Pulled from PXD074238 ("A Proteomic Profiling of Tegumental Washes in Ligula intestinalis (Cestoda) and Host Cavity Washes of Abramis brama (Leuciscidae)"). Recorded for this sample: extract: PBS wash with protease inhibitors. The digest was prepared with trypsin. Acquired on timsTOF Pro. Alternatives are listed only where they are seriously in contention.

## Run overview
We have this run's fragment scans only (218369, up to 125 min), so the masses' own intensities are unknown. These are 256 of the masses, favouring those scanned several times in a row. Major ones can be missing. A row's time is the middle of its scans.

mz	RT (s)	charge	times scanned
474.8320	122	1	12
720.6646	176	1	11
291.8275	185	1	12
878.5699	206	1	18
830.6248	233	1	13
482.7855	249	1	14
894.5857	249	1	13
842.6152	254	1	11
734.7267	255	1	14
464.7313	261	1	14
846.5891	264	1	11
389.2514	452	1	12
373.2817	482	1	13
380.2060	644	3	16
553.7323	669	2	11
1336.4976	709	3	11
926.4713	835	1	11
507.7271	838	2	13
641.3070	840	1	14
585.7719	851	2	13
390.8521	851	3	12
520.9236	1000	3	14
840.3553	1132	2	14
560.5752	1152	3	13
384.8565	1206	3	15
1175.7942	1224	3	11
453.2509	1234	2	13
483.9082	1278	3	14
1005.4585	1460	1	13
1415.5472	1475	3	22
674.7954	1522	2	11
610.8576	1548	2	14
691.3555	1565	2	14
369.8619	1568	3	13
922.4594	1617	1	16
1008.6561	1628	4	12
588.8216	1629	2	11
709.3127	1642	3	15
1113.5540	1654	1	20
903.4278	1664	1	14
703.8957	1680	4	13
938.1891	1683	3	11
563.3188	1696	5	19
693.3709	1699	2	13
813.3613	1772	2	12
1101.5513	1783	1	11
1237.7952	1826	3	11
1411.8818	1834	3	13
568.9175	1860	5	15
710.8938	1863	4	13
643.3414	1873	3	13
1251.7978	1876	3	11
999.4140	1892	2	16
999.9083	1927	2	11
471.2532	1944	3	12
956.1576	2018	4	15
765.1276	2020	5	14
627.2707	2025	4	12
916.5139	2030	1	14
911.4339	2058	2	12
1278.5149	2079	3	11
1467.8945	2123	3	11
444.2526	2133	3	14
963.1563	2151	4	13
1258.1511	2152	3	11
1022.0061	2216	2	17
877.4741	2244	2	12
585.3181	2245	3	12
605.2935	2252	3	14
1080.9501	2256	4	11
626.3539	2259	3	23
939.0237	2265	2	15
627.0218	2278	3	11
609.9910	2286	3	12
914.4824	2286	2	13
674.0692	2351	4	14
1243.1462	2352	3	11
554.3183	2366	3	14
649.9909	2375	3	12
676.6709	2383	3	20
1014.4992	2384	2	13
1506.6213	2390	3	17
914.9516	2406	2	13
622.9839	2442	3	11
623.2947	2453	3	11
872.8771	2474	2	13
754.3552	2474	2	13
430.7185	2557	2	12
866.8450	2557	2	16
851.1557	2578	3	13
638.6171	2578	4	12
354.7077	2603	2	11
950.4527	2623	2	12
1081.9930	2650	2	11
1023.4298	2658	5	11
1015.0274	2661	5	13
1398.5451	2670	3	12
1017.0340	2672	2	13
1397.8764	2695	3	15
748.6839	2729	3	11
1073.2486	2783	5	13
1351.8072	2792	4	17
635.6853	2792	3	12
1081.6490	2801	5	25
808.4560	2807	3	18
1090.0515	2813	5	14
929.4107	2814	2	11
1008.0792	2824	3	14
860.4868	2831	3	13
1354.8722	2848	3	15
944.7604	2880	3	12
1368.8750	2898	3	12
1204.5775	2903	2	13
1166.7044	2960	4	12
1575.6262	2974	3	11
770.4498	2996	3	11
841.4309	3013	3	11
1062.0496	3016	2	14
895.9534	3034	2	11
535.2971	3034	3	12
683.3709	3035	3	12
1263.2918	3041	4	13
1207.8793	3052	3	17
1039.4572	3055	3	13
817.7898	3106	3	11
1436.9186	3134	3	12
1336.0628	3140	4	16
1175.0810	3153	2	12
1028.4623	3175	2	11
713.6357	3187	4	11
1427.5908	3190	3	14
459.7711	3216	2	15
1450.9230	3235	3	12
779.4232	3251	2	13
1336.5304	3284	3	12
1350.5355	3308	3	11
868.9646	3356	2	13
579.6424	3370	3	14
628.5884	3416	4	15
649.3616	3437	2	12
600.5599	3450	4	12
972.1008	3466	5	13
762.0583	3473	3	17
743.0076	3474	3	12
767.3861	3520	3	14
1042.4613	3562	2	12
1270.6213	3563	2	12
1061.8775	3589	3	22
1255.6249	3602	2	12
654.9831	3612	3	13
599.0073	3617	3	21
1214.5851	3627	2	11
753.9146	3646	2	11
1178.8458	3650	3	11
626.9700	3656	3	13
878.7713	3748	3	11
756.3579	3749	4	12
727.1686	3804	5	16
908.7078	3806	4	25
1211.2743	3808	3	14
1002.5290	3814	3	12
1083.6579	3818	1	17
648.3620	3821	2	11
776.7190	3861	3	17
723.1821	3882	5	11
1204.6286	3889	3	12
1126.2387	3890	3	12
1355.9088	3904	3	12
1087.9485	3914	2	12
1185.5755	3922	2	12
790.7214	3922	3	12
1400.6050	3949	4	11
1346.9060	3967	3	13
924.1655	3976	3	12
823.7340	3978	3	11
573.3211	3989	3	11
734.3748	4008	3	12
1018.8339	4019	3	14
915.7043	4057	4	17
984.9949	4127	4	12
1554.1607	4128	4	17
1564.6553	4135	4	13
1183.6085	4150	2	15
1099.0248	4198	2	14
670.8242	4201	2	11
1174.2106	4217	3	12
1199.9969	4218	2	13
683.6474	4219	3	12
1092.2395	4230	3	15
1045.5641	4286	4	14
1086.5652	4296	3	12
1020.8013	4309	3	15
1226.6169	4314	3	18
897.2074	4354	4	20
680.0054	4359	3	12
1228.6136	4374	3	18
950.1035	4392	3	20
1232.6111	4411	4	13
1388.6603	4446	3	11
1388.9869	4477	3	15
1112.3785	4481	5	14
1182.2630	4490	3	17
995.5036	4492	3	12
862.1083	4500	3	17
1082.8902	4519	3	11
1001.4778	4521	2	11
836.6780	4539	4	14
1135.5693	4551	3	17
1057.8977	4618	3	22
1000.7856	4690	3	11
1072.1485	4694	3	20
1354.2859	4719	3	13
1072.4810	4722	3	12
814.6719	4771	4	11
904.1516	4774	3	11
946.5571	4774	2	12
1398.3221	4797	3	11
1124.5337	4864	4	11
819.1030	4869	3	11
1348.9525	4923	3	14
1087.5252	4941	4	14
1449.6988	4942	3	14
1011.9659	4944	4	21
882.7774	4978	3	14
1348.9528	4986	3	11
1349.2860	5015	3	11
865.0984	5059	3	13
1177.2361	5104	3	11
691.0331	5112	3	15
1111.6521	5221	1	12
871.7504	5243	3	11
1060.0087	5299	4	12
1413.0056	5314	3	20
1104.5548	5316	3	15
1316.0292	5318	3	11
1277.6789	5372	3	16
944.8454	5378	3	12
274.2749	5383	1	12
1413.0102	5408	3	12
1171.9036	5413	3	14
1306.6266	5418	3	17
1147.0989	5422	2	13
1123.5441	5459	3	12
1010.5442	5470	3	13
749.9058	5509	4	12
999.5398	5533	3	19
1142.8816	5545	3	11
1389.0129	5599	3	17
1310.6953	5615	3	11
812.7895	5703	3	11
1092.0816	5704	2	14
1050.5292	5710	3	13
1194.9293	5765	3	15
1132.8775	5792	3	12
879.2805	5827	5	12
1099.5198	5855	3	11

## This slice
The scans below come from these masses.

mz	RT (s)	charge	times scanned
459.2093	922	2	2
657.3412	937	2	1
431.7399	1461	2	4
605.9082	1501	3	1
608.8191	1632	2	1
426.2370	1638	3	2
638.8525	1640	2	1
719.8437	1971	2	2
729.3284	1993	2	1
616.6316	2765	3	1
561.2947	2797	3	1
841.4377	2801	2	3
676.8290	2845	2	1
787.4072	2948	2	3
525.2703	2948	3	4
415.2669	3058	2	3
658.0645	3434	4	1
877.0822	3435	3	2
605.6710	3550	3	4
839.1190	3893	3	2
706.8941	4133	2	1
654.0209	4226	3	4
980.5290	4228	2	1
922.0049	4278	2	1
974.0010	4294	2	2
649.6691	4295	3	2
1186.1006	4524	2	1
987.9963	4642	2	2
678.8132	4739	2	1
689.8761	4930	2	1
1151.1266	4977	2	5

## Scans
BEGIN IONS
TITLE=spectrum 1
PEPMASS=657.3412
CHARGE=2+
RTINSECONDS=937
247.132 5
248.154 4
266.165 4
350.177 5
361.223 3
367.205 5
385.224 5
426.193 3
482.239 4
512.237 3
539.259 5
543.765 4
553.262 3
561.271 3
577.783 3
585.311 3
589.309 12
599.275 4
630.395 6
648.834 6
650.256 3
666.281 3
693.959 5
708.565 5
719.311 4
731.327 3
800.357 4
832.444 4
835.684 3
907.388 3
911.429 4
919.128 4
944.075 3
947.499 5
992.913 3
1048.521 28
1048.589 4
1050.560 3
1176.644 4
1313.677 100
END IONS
Assignments: 630.395 y5; 832.444 y7; 1048.521 y9; 1176.644 y10; 266.165 b2; 367.205 b3; 482.239 b4; 248.154 b2-18; 350.177 b3-17; 666.281 b6-18; 648.834 parent-17^2; 1313.677 parent
Putative peptide: HKTDSDTQLIR, probability 98%

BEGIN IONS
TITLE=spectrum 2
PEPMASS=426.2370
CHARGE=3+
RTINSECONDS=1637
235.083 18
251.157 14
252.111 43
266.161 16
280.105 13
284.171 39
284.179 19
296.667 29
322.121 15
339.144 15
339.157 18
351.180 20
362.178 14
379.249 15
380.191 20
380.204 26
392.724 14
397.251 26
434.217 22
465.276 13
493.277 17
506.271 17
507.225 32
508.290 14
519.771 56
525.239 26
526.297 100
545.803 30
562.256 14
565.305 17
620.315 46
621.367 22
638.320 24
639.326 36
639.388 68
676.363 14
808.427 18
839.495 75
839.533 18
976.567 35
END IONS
Assignments: 284.171 y2; 397.251 y3; 526.297 y4; 639.388 y5; 839.495 y7; 976.567 y8; 545.803 y9^2; 525.239 b5; 638.320 b6; 266.161 y2-18; 508.290 y4-18; 621.367 y5-18; 507.225 b5-18; 620.315 b6-18; 351.180 internal VNH; 380.191 internal ELH; 493.277 internal LELH
Putative peptide: SVNHSLLELHK, probability 99%

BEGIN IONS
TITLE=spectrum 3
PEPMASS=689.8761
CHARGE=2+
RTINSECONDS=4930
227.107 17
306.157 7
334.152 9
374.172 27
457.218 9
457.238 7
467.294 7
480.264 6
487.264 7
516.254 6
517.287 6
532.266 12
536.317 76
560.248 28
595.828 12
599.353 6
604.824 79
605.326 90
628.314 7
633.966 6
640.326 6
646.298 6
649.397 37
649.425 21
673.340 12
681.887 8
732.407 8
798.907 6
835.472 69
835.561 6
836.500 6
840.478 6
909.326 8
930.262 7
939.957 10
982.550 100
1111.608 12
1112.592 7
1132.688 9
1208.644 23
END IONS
Assignments: 536.317 y4; 649.397 y5; 835.472 y6; 982.550 y7; 1111.608 y8; 1208.644 y9; 604.824 y9^2; 595.828 y9-18^2; 306.157 internal FW-28; 334.152 internal FW; 374.172 internal PEF; 560.248 internal PEFW; 605.326 y9^2 isotope
Putative peptide: GIPEFWLTIFR, probability 99%

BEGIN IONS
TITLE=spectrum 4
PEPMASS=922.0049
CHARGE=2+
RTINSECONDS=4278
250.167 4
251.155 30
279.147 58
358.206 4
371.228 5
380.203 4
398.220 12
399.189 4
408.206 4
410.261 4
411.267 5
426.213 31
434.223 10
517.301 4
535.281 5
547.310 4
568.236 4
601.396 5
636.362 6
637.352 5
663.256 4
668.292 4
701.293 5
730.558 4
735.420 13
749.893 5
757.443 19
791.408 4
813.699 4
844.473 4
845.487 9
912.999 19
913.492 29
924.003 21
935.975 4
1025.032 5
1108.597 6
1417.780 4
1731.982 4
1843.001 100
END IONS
Assignments: 434.223 y4; 547.310 y5; 757.443 y7; 844.473 y8; 1108.597 y10; 1417.780 y13; 279.147 b2; 426.213 b3; 636.362 b5; 735.420 b6; 408.206 b3-18; 251.155 a2; 398.220 a3; 912.999 parent-18^2; 913.492 parent-17^2; 1843.001 parent
Putative peptide: (+27.99)-IHFPLVTYSPIISAEK, probability 85%

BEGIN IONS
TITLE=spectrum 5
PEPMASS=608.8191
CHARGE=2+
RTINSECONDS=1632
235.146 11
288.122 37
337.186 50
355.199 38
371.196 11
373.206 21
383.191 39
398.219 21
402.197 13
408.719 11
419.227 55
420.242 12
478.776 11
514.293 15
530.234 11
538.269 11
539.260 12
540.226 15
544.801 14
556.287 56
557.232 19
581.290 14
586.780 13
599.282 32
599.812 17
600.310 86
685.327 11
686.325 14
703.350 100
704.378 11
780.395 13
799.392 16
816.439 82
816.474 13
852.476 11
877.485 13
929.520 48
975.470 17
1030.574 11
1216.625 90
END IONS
Assignments: 419.227 y4; 556.287 y5; 703.350 y6; 816.439 y7; 408.719 y7^2; 929.520 y8; 1030.574 y9; 288.122 b3; 514.293 b5; 402.197 y4-17; 538.269 y5-18; 539.260 y5-17; 686.325 y6-17; 383.191 b4-18; 780.395 b7-18; 599.812 parent-18^2; 600.310 parent-17^2; 398.219 internal LFH
Putative peptide: EGTILFHSNAK, probability 99%

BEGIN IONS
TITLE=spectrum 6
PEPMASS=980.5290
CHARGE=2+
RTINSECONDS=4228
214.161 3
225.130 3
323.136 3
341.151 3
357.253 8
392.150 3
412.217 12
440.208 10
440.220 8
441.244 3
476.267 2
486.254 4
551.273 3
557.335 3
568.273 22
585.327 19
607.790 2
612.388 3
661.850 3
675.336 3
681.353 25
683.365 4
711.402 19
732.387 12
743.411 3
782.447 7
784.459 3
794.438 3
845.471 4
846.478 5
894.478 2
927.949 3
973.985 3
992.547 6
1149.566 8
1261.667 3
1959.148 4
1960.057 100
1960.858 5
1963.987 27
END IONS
Assignments: 357.253 y3; 711.402 y7; 782.447 y8; 794.438 y14^2; 486.254 b4; 585.327 b5; 732.387 b6; 845.471 b7; 992.547 b8; 1960.057 parent
Putative peptide: KEDLVFIFWAPEGAPLK, probability 99%

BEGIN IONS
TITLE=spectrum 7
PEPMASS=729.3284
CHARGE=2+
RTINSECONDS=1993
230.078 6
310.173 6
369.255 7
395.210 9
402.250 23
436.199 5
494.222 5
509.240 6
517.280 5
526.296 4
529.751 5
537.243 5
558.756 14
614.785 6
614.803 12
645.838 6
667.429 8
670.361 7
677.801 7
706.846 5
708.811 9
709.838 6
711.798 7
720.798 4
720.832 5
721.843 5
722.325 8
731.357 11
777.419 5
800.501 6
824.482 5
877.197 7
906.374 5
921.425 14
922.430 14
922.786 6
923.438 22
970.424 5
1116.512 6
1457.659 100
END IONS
Assignments: 402.250 y3; 517.280 y4; 921.425 y7; 529.751 y8^2; 614.803 y10^2; 230.078 b2; 537.243 b5; 720.832 parent-17^2; 922.430 y7 isotope
Putative peptide: NDLGHPFC(+57.02)DNLR, probability 90%

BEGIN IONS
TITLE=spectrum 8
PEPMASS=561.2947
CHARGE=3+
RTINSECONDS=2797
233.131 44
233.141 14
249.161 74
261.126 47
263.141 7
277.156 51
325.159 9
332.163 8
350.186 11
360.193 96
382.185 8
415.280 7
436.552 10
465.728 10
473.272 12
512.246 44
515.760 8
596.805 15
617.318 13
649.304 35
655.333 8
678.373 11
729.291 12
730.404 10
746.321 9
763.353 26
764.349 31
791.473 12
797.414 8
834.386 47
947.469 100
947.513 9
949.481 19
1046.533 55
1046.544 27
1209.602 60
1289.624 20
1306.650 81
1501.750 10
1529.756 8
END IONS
Assignments: 512.246 y4; 649.304 y5; 325.159 y5^2; 763.353 y6; 382.185 y6^2; 834.386 y7; 947.469 y8; 1046.533 y9; 1209.602 y10; 1306.650 y11; 277.156 b2; 473.272 b4; 746.321 y6-17; 465.728 y8-17^2; 1289.624 y11-17; 249.161 a2; 263.141 internal YV; 360.193 internal YVP
Putative peptide: IYVPYVIANHYSSR, probability 99%

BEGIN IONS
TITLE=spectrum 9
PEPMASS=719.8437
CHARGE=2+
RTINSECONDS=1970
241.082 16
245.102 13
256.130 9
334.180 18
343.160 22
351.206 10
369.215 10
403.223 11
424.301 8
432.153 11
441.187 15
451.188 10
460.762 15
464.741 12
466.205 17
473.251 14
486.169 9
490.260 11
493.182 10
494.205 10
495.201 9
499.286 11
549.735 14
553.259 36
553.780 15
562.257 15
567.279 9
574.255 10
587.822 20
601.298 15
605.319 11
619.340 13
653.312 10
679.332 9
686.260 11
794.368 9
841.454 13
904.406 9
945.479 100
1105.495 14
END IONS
Assignments: 403.223 y3; 490.260 y4; 945.479 y8; 473.251 y8^2; 1105.495 y9; 553.259 y9^2; 334.180 b3; 494.205 b4; 601.298 y5-17
Putative peptide: YGIC(+57.02)PMVQSQQK, probability 90%

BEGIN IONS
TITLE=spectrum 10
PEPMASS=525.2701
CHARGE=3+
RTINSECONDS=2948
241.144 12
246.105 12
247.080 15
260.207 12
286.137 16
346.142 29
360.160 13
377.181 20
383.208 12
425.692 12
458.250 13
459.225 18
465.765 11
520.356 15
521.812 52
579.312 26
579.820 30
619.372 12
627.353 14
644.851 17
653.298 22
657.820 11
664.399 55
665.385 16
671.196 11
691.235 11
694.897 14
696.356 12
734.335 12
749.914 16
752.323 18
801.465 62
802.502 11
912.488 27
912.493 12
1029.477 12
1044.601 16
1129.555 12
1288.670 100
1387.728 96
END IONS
Assignments: nothing assigned
Putative peptide: unknown

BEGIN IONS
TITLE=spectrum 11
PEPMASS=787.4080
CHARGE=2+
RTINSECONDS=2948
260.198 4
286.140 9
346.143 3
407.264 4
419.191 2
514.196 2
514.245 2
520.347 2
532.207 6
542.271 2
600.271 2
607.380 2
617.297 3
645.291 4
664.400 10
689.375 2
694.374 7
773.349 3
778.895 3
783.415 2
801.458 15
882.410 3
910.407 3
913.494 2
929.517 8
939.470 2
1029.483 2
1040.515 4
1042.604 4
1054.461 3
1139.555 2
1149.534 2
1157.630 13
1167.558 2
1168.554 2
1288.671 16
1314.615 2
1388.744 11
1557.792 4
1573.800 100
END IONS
Assignments: nothing assigned
Putative peptide: unassigned

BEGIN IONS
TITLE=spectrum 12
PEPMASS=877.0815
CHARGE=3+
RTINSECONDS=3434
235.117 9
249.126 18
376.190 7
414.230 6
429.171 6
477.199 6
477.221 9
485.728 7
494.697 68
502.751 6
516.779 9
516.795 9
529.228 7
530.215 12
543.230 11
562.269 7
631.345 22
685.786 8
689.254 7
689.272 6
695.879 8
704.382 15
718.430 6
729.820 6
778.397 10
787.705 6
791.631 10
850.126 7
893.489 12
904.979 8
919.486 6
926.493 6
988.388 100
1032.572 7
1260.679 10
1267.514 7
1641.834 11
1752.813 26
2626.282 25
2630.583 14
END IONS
Assignments: 529.228 y4; 689.254 y5; 988.388 y7; 494.697 y7^2; 530.215 y8^2; 919.486 b8; 1032.572 b9; 516.795 b9^2; 1260.679 b11; 704.382 b12^2; 1641.834 b14
Putative peptide: ALSENKYLLVEFYAP(+15.99)WC(+57.02)GHC(+57.02)R, probability 25%; alternatively ALSENKYLLVEFYAPW(+15.99)C(+57.02)GHC(+57.02)R, probability 15%
The peaks do not settle the modification site.

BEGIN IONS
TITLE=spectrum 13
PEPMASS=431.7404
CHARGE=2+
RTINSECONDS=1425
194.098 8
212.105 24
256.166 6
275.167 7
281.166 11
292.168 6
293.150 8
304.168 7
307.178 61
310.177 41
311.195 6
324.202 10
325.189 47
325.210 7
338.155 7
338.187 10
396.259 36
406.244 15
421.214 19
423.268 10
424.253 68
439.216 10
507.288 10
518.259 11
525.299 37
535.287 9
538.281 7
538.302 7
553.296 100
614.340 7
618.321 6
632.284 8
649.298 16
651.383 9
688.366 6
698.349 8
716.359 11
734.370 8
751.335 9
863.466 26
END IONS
Assignments: 310.177 y2; 439.216 y3; 538.281 y4; 651.383 y5; 212.105 b2; 325.189 b3; 424.253 b4; 553.296 b5; 716.359 b6; 293.150 y2-17; 421.214 y3-18; 307.178 b3-18; 406.244 b4-18; 535.287 b5-18; 698.349 b6-18; 396.259 a4; 525.299 a5; 688.366 a6
Putative peptide: QT(-18.01)LVEYK, probability 85%

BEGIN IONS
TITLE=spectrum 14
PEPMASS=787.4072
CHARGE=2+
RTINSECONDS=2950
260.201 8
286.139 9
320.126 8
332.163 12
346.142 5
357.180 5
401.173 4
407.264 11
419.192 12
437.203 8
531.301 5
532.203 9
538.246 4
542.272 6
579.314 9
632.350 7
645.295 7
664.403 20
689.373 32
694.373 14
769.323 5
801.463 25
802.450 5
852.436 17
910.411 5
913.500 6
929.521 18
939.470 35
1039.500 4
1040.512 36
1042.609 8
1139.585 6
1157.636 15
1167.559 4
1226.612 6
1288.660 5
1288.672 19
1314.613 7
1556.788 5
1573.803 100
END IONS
Assignments: nothing assigned
Putative peptide: unassigned

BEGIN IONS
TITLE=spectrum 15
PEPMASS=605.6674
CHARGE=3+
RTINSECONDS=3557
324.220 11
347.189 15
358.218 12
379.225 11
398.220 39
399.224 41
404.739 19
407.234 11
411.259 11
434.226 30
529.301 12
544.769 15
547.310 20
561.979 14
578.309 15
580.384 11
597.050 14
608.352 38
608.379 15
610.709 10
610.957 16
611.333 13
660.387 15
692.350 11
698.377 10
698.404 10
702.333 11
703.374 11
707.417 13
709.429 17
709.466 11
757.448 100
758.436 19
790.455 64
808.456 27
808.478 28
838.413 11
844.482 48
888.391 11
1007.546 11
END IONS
Relative to scan 4, this peptide measures about 28.01 Da lighter. Recurring here: scan 4's y4, y5, y7 and y8. Shifted by that mass: that scan's b5 to 608.352, b6 to 707.417.
Assignments: 347.189 y3; 434.226 y4; 547.310 y5; 660.387 y6; 757.448 y7; 379.225 y7^2; 844.482 y8; 1007.546 y9; 398.220 b3; 608.352 b5; 707.417 b6; 808.478 b7; 404.739 b7^2; 578.309 b10^2; 529.301 y5-18; 790.455 b7-18; 411.259 internal PLVT
Putative peptide: IHFPLVTYSPIISAEK, probability 99%

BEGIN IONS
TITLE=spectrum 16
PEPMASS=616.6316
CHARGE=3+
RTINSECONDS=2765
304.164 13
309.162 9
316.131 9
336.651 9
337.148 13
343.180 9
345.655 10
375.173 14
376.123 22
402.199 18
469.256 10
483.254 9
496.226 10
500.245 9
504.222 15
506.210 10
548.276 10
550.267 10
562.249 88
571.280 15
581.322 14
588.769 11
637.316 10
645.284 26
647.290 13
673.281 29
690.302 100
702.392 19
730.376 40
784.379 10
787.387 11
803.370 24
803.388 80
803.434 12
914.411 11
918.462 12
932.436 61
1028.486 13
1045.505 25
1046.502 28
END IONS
Assignments: 304.164 y2; 562.249 y4; 690.302 y5; 345.655 y5^2; 803.388 y6; 402.199 y6^2; 932.436 y7; 730.376 b6; 1045.505 b8; 673.281 y5-17; 336.651 y5-18^2; 337.148 y5-17^2; 914.411 y7-18; 1028.486 b8-17; 571.280 b9-17^2; 702.392 a6; 316.131 internal WE; 375.173 internal KDM; 1046.502 b8 isotope
Putative peptide: IKDMELWELQEEER, probability 90%

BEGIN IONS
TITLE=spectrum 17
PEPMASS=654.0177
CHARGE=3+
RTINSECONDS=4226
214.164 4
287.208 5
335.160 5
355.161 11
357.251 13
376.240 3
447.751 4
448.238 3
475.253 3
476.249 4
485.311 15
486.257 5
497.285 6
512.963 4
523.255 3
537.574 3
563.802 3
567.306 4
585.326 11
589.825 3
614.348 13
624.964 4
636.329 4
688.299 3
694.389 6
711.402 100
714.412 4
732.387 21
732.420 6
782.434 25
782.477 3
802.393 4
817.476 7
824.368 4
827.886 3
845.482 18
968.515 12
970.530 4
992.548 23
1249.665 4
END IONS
The same neutral mass as scan 6, in a different charge state and at about the same time. Shared peaks include scan 6's b4, b5, b6, b7, b8, y3, y7 and y8.
Assignments: 357.251 y3; 485.311 y5; 614.348 y6; 711.402 y7; 782.434 y8; 968.515 y9; 486.257 b4; 585.326 b5; 732.387 b6; 845.482 b7; 992.548 b8; 589.825 b9^2; 1249.665 b10; 694.389 y7-17; 476.249 y9-17^2; 355.161 b3-18; 567.306 b5-18; 475.253 internal DLVF
Putative peptide: KEDLVFIFWAPEGAPLK, probability 99%

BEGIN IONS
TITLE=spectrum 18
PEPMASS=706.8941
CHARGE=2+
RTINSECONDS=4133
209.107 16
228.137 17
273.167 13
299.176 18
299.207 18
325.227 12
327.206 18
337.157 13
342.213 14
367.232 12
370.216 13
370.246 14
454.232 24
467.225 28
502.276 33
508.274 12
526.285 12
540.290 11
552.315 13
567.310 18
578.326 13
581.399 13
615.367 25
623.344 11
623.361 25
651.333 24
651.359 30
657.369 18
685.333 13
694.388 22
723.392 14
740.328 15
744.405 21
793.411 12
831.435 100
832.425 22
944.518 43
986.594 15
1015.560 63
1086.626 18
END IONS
Assignments: 502.276 y4; 615.367 y5; 744.405 y6; 831.435 y7; 944.518 y8; 1015.560 y9; 508.274 y9^2; 657.369 y13^2; 327.206 b4; 299.207 a4; 228.137 internal GGL; 467.225 internal SELH
Putative peptide: VGGLAALSELHAFK, probability 99%

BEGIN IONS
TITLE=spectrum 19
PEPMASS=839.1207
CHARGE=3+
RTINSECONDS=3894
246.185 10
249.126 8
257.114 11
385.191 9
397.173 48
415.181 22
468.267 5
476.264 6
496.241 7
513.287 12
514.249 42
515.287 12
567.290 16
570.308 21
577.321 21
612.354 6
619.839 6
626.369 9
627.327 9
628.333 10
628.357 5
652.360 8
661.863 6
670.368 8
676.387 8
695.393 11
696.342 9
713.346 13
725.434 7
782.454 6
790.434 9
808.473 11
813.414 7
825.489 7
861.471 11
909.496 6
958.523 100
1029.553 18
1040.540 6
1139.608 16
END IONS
Assignments: nothing assigned
Putative peptide: unidentified

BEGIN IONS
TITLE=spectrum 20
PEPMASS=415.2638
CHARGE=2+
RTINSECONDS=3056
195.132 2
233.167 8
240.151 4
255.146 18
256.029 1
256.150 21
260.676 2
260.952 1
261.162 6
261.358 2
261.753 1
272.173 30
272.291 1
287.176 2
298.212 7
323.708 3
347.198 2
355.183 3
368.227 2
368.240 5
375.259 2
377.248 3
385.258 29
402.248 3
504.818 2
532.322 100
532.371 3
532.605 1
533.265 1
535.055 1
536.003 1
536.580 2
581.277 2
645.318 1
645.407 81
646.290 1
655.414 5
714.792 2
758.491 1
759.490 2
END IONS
Assignments: 272.173 y2; 385.258 y3; 532.322 y4; 645.407 y5; 758.491 y6; 298.212 b3; 655.414 b6; 255.146 y2-17; 368.227 y3-17; 233.167 internal LF-28; 261.162 internal LF
Putative peptide: ALLFIPR, probability 95%

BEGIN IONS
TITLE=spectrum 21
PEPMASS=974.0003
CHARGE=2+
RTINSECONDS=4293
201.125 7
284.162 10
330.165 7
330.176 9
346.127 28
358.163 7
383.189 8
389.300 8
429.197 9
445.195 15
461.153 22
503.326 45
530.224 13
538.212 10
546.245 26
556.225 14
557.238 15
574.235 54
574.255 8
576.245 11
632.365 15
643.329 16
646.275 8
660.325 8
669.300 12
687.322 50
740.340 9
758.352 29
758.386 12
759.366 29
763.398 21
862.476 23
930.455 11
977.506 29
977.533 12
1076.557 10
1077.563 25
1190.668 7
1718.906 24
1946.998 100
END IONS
Assignments: 503.326 y4; 632.365 y5; 763.398 y6; 862.476 y7; 977.506 y8; 1076.557 y9; 1718.906 y15; 330.165 b3; 445.195 b4; 574.235 b5; 687.322 b6; 758.352 b7; 556.225 b5-18; 669.300 b6-18; 740.340 b7-18; 201.125 a2; 546.245 a5; 1946.998 parent; 346.127 internal TDE; 358.163 internal DEL; 429.197 internal DELA
Putative peptide: DLTDELALVDVMEDKLK, probability 99%

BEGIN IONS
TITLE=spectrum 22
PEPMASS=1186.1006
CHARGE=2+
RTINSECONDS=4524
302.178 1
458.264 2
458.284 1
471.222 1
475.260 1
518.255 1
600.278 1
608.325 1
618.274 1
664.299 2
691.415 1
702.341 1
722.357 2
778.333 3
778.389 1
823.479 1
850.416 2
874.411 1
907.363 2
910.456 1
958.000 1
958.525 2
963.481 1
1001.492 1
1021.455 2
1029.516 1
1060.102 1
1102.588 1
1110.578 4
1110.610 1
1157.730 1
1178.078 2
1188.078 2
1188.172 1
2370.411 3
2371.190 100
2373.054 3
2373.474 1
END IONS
Assignments: 608.325 y6; 722.357 y7; 850.416 y8; 1110.578 y10; 778.333 b7; 907.363 b8; 910.456 y16-18^2; 2371.190 parent
Putative peptide: SGFIEEDELKLFLQNFSAGAR, probability 90%

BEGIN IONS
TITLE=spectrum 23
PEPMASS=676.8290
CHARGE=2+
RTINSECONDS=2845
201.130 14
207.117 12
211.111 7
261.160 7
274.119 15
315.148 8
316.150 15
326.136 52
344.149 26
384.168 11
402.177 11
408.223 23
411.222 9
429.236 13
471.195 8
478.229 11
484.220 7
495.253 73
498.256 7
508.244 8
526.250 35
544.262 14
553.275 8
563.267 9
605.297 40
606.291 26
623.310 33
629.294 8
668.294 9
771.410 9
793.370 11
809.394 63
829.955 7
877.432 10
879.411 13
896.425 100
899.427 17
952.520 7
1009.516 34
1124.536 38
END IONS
Assignments: 261.160 y2; 408.223 y3; 495.253 y4; 623.310 y5; 809.394 y6; 896.425 y7; 1009.516 y8; 1124.536 y9; 344.149 b3; 544.262 b5; 478.229 y4-17; 605.297 y5-18; 606.291 y5-17; 879.411 y7-17; 211.111 b2-18; 326.136 b3-18; 526.250 b5-18; 316.150 a3; 274.119 internal SW; 315.148 internal WQ; 384.168 internal SWQ-18; 402.177 internal SWQ
Putative peptide: EVDLSWQSFNK, probability 99%

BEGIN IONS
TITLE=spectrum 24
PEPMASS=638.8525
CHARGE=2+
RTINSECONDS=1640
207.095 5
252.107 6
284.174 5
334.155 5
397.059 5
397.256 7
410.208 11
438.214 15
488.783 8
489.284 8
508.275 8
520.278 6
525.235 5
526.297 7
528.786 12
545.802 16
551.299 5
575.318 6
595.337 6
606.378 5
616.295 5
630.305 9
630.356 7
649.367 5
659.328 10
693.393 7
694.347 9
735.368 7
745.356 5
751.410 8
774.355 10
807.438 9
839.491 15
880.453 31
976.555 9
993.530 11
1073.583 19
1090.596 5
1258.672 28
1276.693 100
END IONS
Same neutral mass as scan 2, in a different charge state and at about the same time. Recurring here: that scan's b5, y2, y3, y4, y7, y8 and y9^2.
Assignments: 284.174 y2; 397.256 y3; 526.297 y4; 839.491 y7; 976.555 y8; 488.783 y8^2; 1090.596 y9; 545.802 y9^2; 595.337 y10^2; 438.214 b4; 525.235 b5; 751.410 b7; 880.453 b8; 993.530 b9; 1073.583 y9-17; 1276.693 parent; 489.284 y8^2 isotope
Putative peptide: SVNHSLLELHK, probability 99%

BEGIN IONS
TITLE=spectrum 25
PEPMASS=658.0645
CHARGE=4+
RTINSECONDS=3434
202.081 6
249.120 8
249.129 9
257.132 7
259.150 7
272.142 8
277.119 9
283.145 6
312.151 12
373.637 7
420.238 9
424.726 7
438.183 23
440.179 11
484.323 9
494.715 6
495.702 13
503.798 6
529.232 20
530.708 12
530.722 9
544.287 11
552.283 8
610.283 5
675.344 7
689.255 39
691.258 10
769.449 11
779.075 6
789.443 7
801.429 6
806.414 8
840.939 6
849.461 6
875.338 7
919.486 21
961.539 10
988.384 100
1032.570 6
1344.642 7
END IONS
Assignments: 529.232 y4; 689.255 y5; 875.338 y6; 988.384 y7; 919.486 b8; 1032.570 b9; 249.120 internal EF-28; 277.119 internal EF; 440.179 internal EFY
Putative peptide: ALSENKYLLVEFYAP(+15.99)WC(+57.02)GHC(+57.02)R, probability 40%

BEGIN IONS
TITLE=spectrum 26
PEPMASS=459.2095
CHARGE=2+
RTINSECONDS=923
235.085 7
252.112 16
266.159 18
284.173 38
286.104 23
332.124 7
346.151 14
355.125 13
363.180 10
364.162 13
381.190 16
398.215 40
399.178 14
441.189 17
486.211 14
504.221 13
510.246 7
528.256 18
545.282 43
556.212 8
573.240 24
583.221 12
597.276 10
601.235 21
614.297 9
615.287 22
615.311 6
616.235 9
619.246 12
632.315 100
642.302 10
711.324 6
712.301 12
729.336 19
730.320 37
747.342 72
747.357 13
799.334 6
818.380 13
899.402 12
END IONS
Assignments: 284.173 y2; 398.215 y3; 545.282 y4; 632.315 y5; 747.342 y6; 818.380 y7; 286.104 b3; 266.159 y2-18; 381.190 y3-17; 528.256 y4-17; 615.287 y5-17; 729.336 y6-18; 730.320 y6-17; 355.125 b4-18; 616.235 b6-18; 399.178 internal FNH; 486.211 internal SFNH
Putative peptide: (+27.99)-AADSFNHK, probability 90%

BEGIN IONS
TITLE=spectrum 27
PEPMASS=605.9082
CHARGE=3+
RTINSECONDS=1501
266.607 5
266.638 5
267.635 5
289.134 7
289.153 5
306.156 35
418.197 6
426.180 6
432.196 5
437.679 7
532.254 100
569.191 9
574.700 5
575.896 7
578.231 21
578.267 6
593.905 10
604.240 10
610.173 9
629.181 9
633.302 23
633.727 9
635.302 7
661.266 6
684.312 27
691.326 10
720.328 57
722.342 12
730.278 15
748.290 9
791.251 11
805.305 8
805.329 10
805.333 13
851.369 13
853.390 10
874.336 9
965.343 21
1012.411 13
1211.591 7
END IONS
Assignments: 306.156 y2; 532.254 y4; 633.302 y5; 720.328 y6; 851.369 y7; 578.231 y10^2; 604.240 b5; 661.266 b6; 748.290 b7; 805.305 b8; 965.343 b9; 289.134 y2-17; 730.278 b7-18; 633.727 b12-18^2
Putative peptide: KNDMDGSGC(+57.02)MSTPEMR, probability 99%

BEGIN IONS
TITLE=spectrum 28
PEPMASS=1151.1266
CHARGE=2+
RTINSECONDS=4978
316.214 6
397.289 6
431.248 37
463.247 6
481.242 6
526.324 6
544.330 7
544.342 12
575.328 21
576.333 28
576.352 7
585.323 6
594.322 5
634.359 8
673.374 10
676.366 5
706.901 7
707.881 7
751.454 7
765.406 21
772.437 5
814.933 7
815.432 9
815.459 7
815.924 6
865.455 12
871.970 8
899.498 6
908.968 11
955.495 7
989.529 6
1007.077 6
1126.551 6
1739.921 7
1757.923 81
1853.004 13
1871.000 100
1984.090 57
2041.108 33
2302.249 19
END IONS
Assignments: 431.248 y4; 544.330 y5; 673.374 y6; 772.437 y7; 634.359 b13^2; 765.406 b15^2; 814.933 b16^2; 1757.923 b17; 1871.000 b18; 1984.090 b19; 2041.108 b20; 526.324 y5-18; 1739.921 b17-18; 1853.004 b18-18; 481.242 internal PPNAT; 594.322 internal PPNATL; 815.432 b16^2 isotope
Putative peptide: GHPGVIPPNATLIFDVELIGLE, probability 90%

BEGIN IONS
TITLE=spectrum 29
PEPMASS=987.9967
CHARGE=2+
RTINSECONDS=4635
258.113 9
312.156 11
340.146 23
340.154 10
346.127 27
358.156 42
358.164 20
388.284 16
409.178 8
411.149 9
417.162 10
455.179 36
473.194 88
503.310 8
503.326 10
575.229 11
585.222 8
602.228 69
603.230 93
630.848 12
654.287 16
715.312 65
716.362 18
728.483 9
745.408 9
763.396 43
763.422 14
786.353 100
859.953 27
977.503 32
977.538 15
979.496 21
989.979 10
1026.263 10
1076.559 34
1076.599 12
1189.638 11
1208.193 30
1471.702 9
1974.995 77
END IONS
Against scan 21, the neutral mass is about 27.99 Da heavier. Shared peaks include scan 21's y4, y6, y8 and y9. Shifted by that mass: scan 21's b3 to 358.164, b4 to 473.194, b5 to 602.228, b6 to 715.312, b7 to 786.353.
Assignments: 388.284 y3; 503.326 y4; 763.396 y6; 977.503 y8; 1076.559 y9; 1189.638 y10; 630.848 y11^2; 859.953 y15^2; 358.164 b3; 473.194 b4; 602.228 b5; 715.312 b6; 786.353 b7; 340.154 b3-18; 455.179 b4-18; 979.496 parent-17^2; 1974.995 parent; 346.127 internal TDE
Putative peptide: (+27.99)-DLTDELALVDVMEDKLK, probability 90%

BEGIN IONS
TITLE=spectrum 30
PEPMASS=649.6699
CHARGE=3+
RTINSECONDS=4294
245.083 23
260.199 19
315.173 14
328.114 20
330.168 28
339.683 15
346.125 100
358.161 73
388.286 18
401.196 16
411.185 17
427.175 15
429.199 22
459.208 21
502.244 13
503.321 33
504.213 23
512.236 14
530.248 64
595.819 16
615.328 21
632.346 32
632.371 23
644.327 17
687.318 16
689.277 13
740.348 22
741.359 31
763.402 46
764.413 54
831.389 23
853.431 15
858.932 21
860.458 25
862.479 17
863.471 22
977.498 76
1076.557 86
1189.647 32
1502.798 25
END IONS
The same neutral mass as scan 21, in a different charge state and at about the same time. The peaks in common include scan 21's b3, b6, y4, y5, y6, y7, y8 and y9.
Assignments: 260.199 y2; 388.286 y3; 503.321 y4; 632.371 y5; 763.402 y6; 862.479 y7; 977.498 y8; 1076.557 y9; 1189.647 y10; 1502.798 y13; 330.168 b3; 687.318 b6; 615.328 y5-17; 427.175 b4-18; 740.348 b7-18; 853.431 b8-18; 328.114 internal TDE-18; 346.125 internal TDE; 358.161 internal DEL; 429.199 internal DELA; 459.208 internal LTDE; 504.213 internal MEDK
Putative peptide: DLTDELALVDVMEDKLK, probability 99%

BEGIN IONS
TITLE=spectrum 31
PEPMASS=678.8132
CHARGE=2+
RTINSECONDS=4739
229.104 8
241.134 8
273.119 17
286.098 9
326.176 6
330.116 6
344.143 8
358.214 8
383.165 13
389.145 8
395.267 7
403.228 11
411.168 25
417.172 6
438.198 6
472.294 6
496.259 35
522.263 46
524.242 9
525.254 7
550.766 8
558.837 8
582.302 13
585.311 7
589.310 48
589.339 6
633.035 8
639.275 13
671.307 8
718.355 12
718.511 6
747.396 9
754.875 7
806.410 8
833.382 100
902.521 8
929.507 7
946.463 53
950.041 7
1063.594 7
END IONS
Assignments: 403.228 y3; 589.310 y4; 718.355 y5; 833.382 y6; 946.463 y7; 522.263 y8^2; 550.766 y9^2; 411.168 b4; 639.275 b6; 273.119 y2-17; 229.104 a2
Putative peptide: C(+39.99)LGPLDEWLDR, probability 70%

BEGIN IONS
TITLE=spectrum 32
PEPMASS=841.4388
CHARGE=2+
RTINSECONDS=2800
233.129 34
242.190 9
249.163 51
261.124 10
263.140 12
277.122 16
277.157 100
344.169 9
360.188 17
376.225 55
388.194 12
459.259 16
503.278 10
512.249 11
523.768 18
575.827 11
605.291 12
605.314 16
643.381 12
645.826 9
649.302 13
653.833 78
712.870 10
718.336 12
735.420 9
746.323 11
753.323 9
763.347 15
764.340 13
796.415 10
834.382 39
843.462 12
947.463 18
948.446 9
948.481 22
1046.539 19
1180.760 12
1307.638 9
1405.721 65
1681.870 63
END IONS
The same neutral mass as scan 8, at another charge and at about the same time. Recurring here: that scan's b2, y4, y5, y6, y7, y8 and y9.
Assignments: 512.249 y4; 649.302 y5; 763.347 y6; 834.382 y7; 947.463 y8; 1046.539 y9; 523.768 y9^2; 605.314 y10^2; 653.833 y11^2; 1405.721 y12; 277.157 b2; 376.225 b3; 735.420 b6; 746.323 y6-17; 249.163 a2; 1681.870 parent; 233.129 internal PY-28; 261.124 internal PY; 263.140 internal YV; 459.259 internal VPYV
Putative peptide: IYVPYVIANHYSSR, probability 99%

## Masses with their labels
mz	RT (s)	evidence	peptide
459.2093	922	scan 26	(+27.99)-AADSFNHK
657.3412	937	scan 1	HKTDSDTQLIR
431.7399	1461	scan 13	QT(-18.01)LVEYK
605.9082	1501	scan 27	KNDMDGSGC(+57.02)MSTPEMR
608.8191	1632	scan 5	EGTILFHSNAK
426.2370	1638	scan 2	SVNHSLLELHK
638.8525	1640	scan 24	SVNHSLLELHK
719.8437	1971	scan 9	YGIC(+57.02)PMVQSQQK
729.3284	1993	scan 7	NDLGHPFC(+57.02)DNLR
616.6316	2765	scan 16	IKDMELWELQEEER
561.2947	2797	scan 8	IYVPYVIANHYSSR
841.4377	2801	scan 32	IYVPYVIANHYSSR
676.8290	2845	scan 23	EVDLSWQSFNK
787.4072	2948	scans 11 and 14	unassigned
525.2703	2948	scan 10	unassigned
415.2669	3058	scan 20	ALLFIPR
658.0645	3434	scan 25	ALSENKYLLVEFYAP(+15.99)WC(+57.02)GHC(+57.02)R (only a guess)
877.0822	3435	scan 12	ALSENKYLLVEFYAP(+15.99)WC(+57.02)GHC(+57.02)R (only a guess)
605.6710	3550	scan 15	IHFPLVTYSPIISAEK
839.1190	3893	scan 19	unassigned
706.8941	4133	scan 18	VGGLAALSELHAFK
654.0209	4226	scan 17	KEDLVFIFWAPEGAPLK
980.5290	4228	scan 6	KEDLVFIFWAPEGAPLK
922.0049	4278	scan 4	(+27.99)-IHFPLVTYSPIISAEK
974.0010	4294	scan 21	DLTDELALVDVMEDKLK
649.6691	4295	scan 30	DLTDELALVDVMEDKLK
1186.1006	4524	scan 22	SGFIEEDELKLFLQNFSAGAR
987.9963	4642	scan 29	(+27.99)-DLTDELALVDVMEDKLK
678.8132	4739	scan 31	C(+39.99)LGPLDEWLDR (uncertain)
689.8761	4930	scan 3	GIPEFWLTIFR
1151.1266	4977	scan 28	GHPGVIPPNATLIFDVELIGLE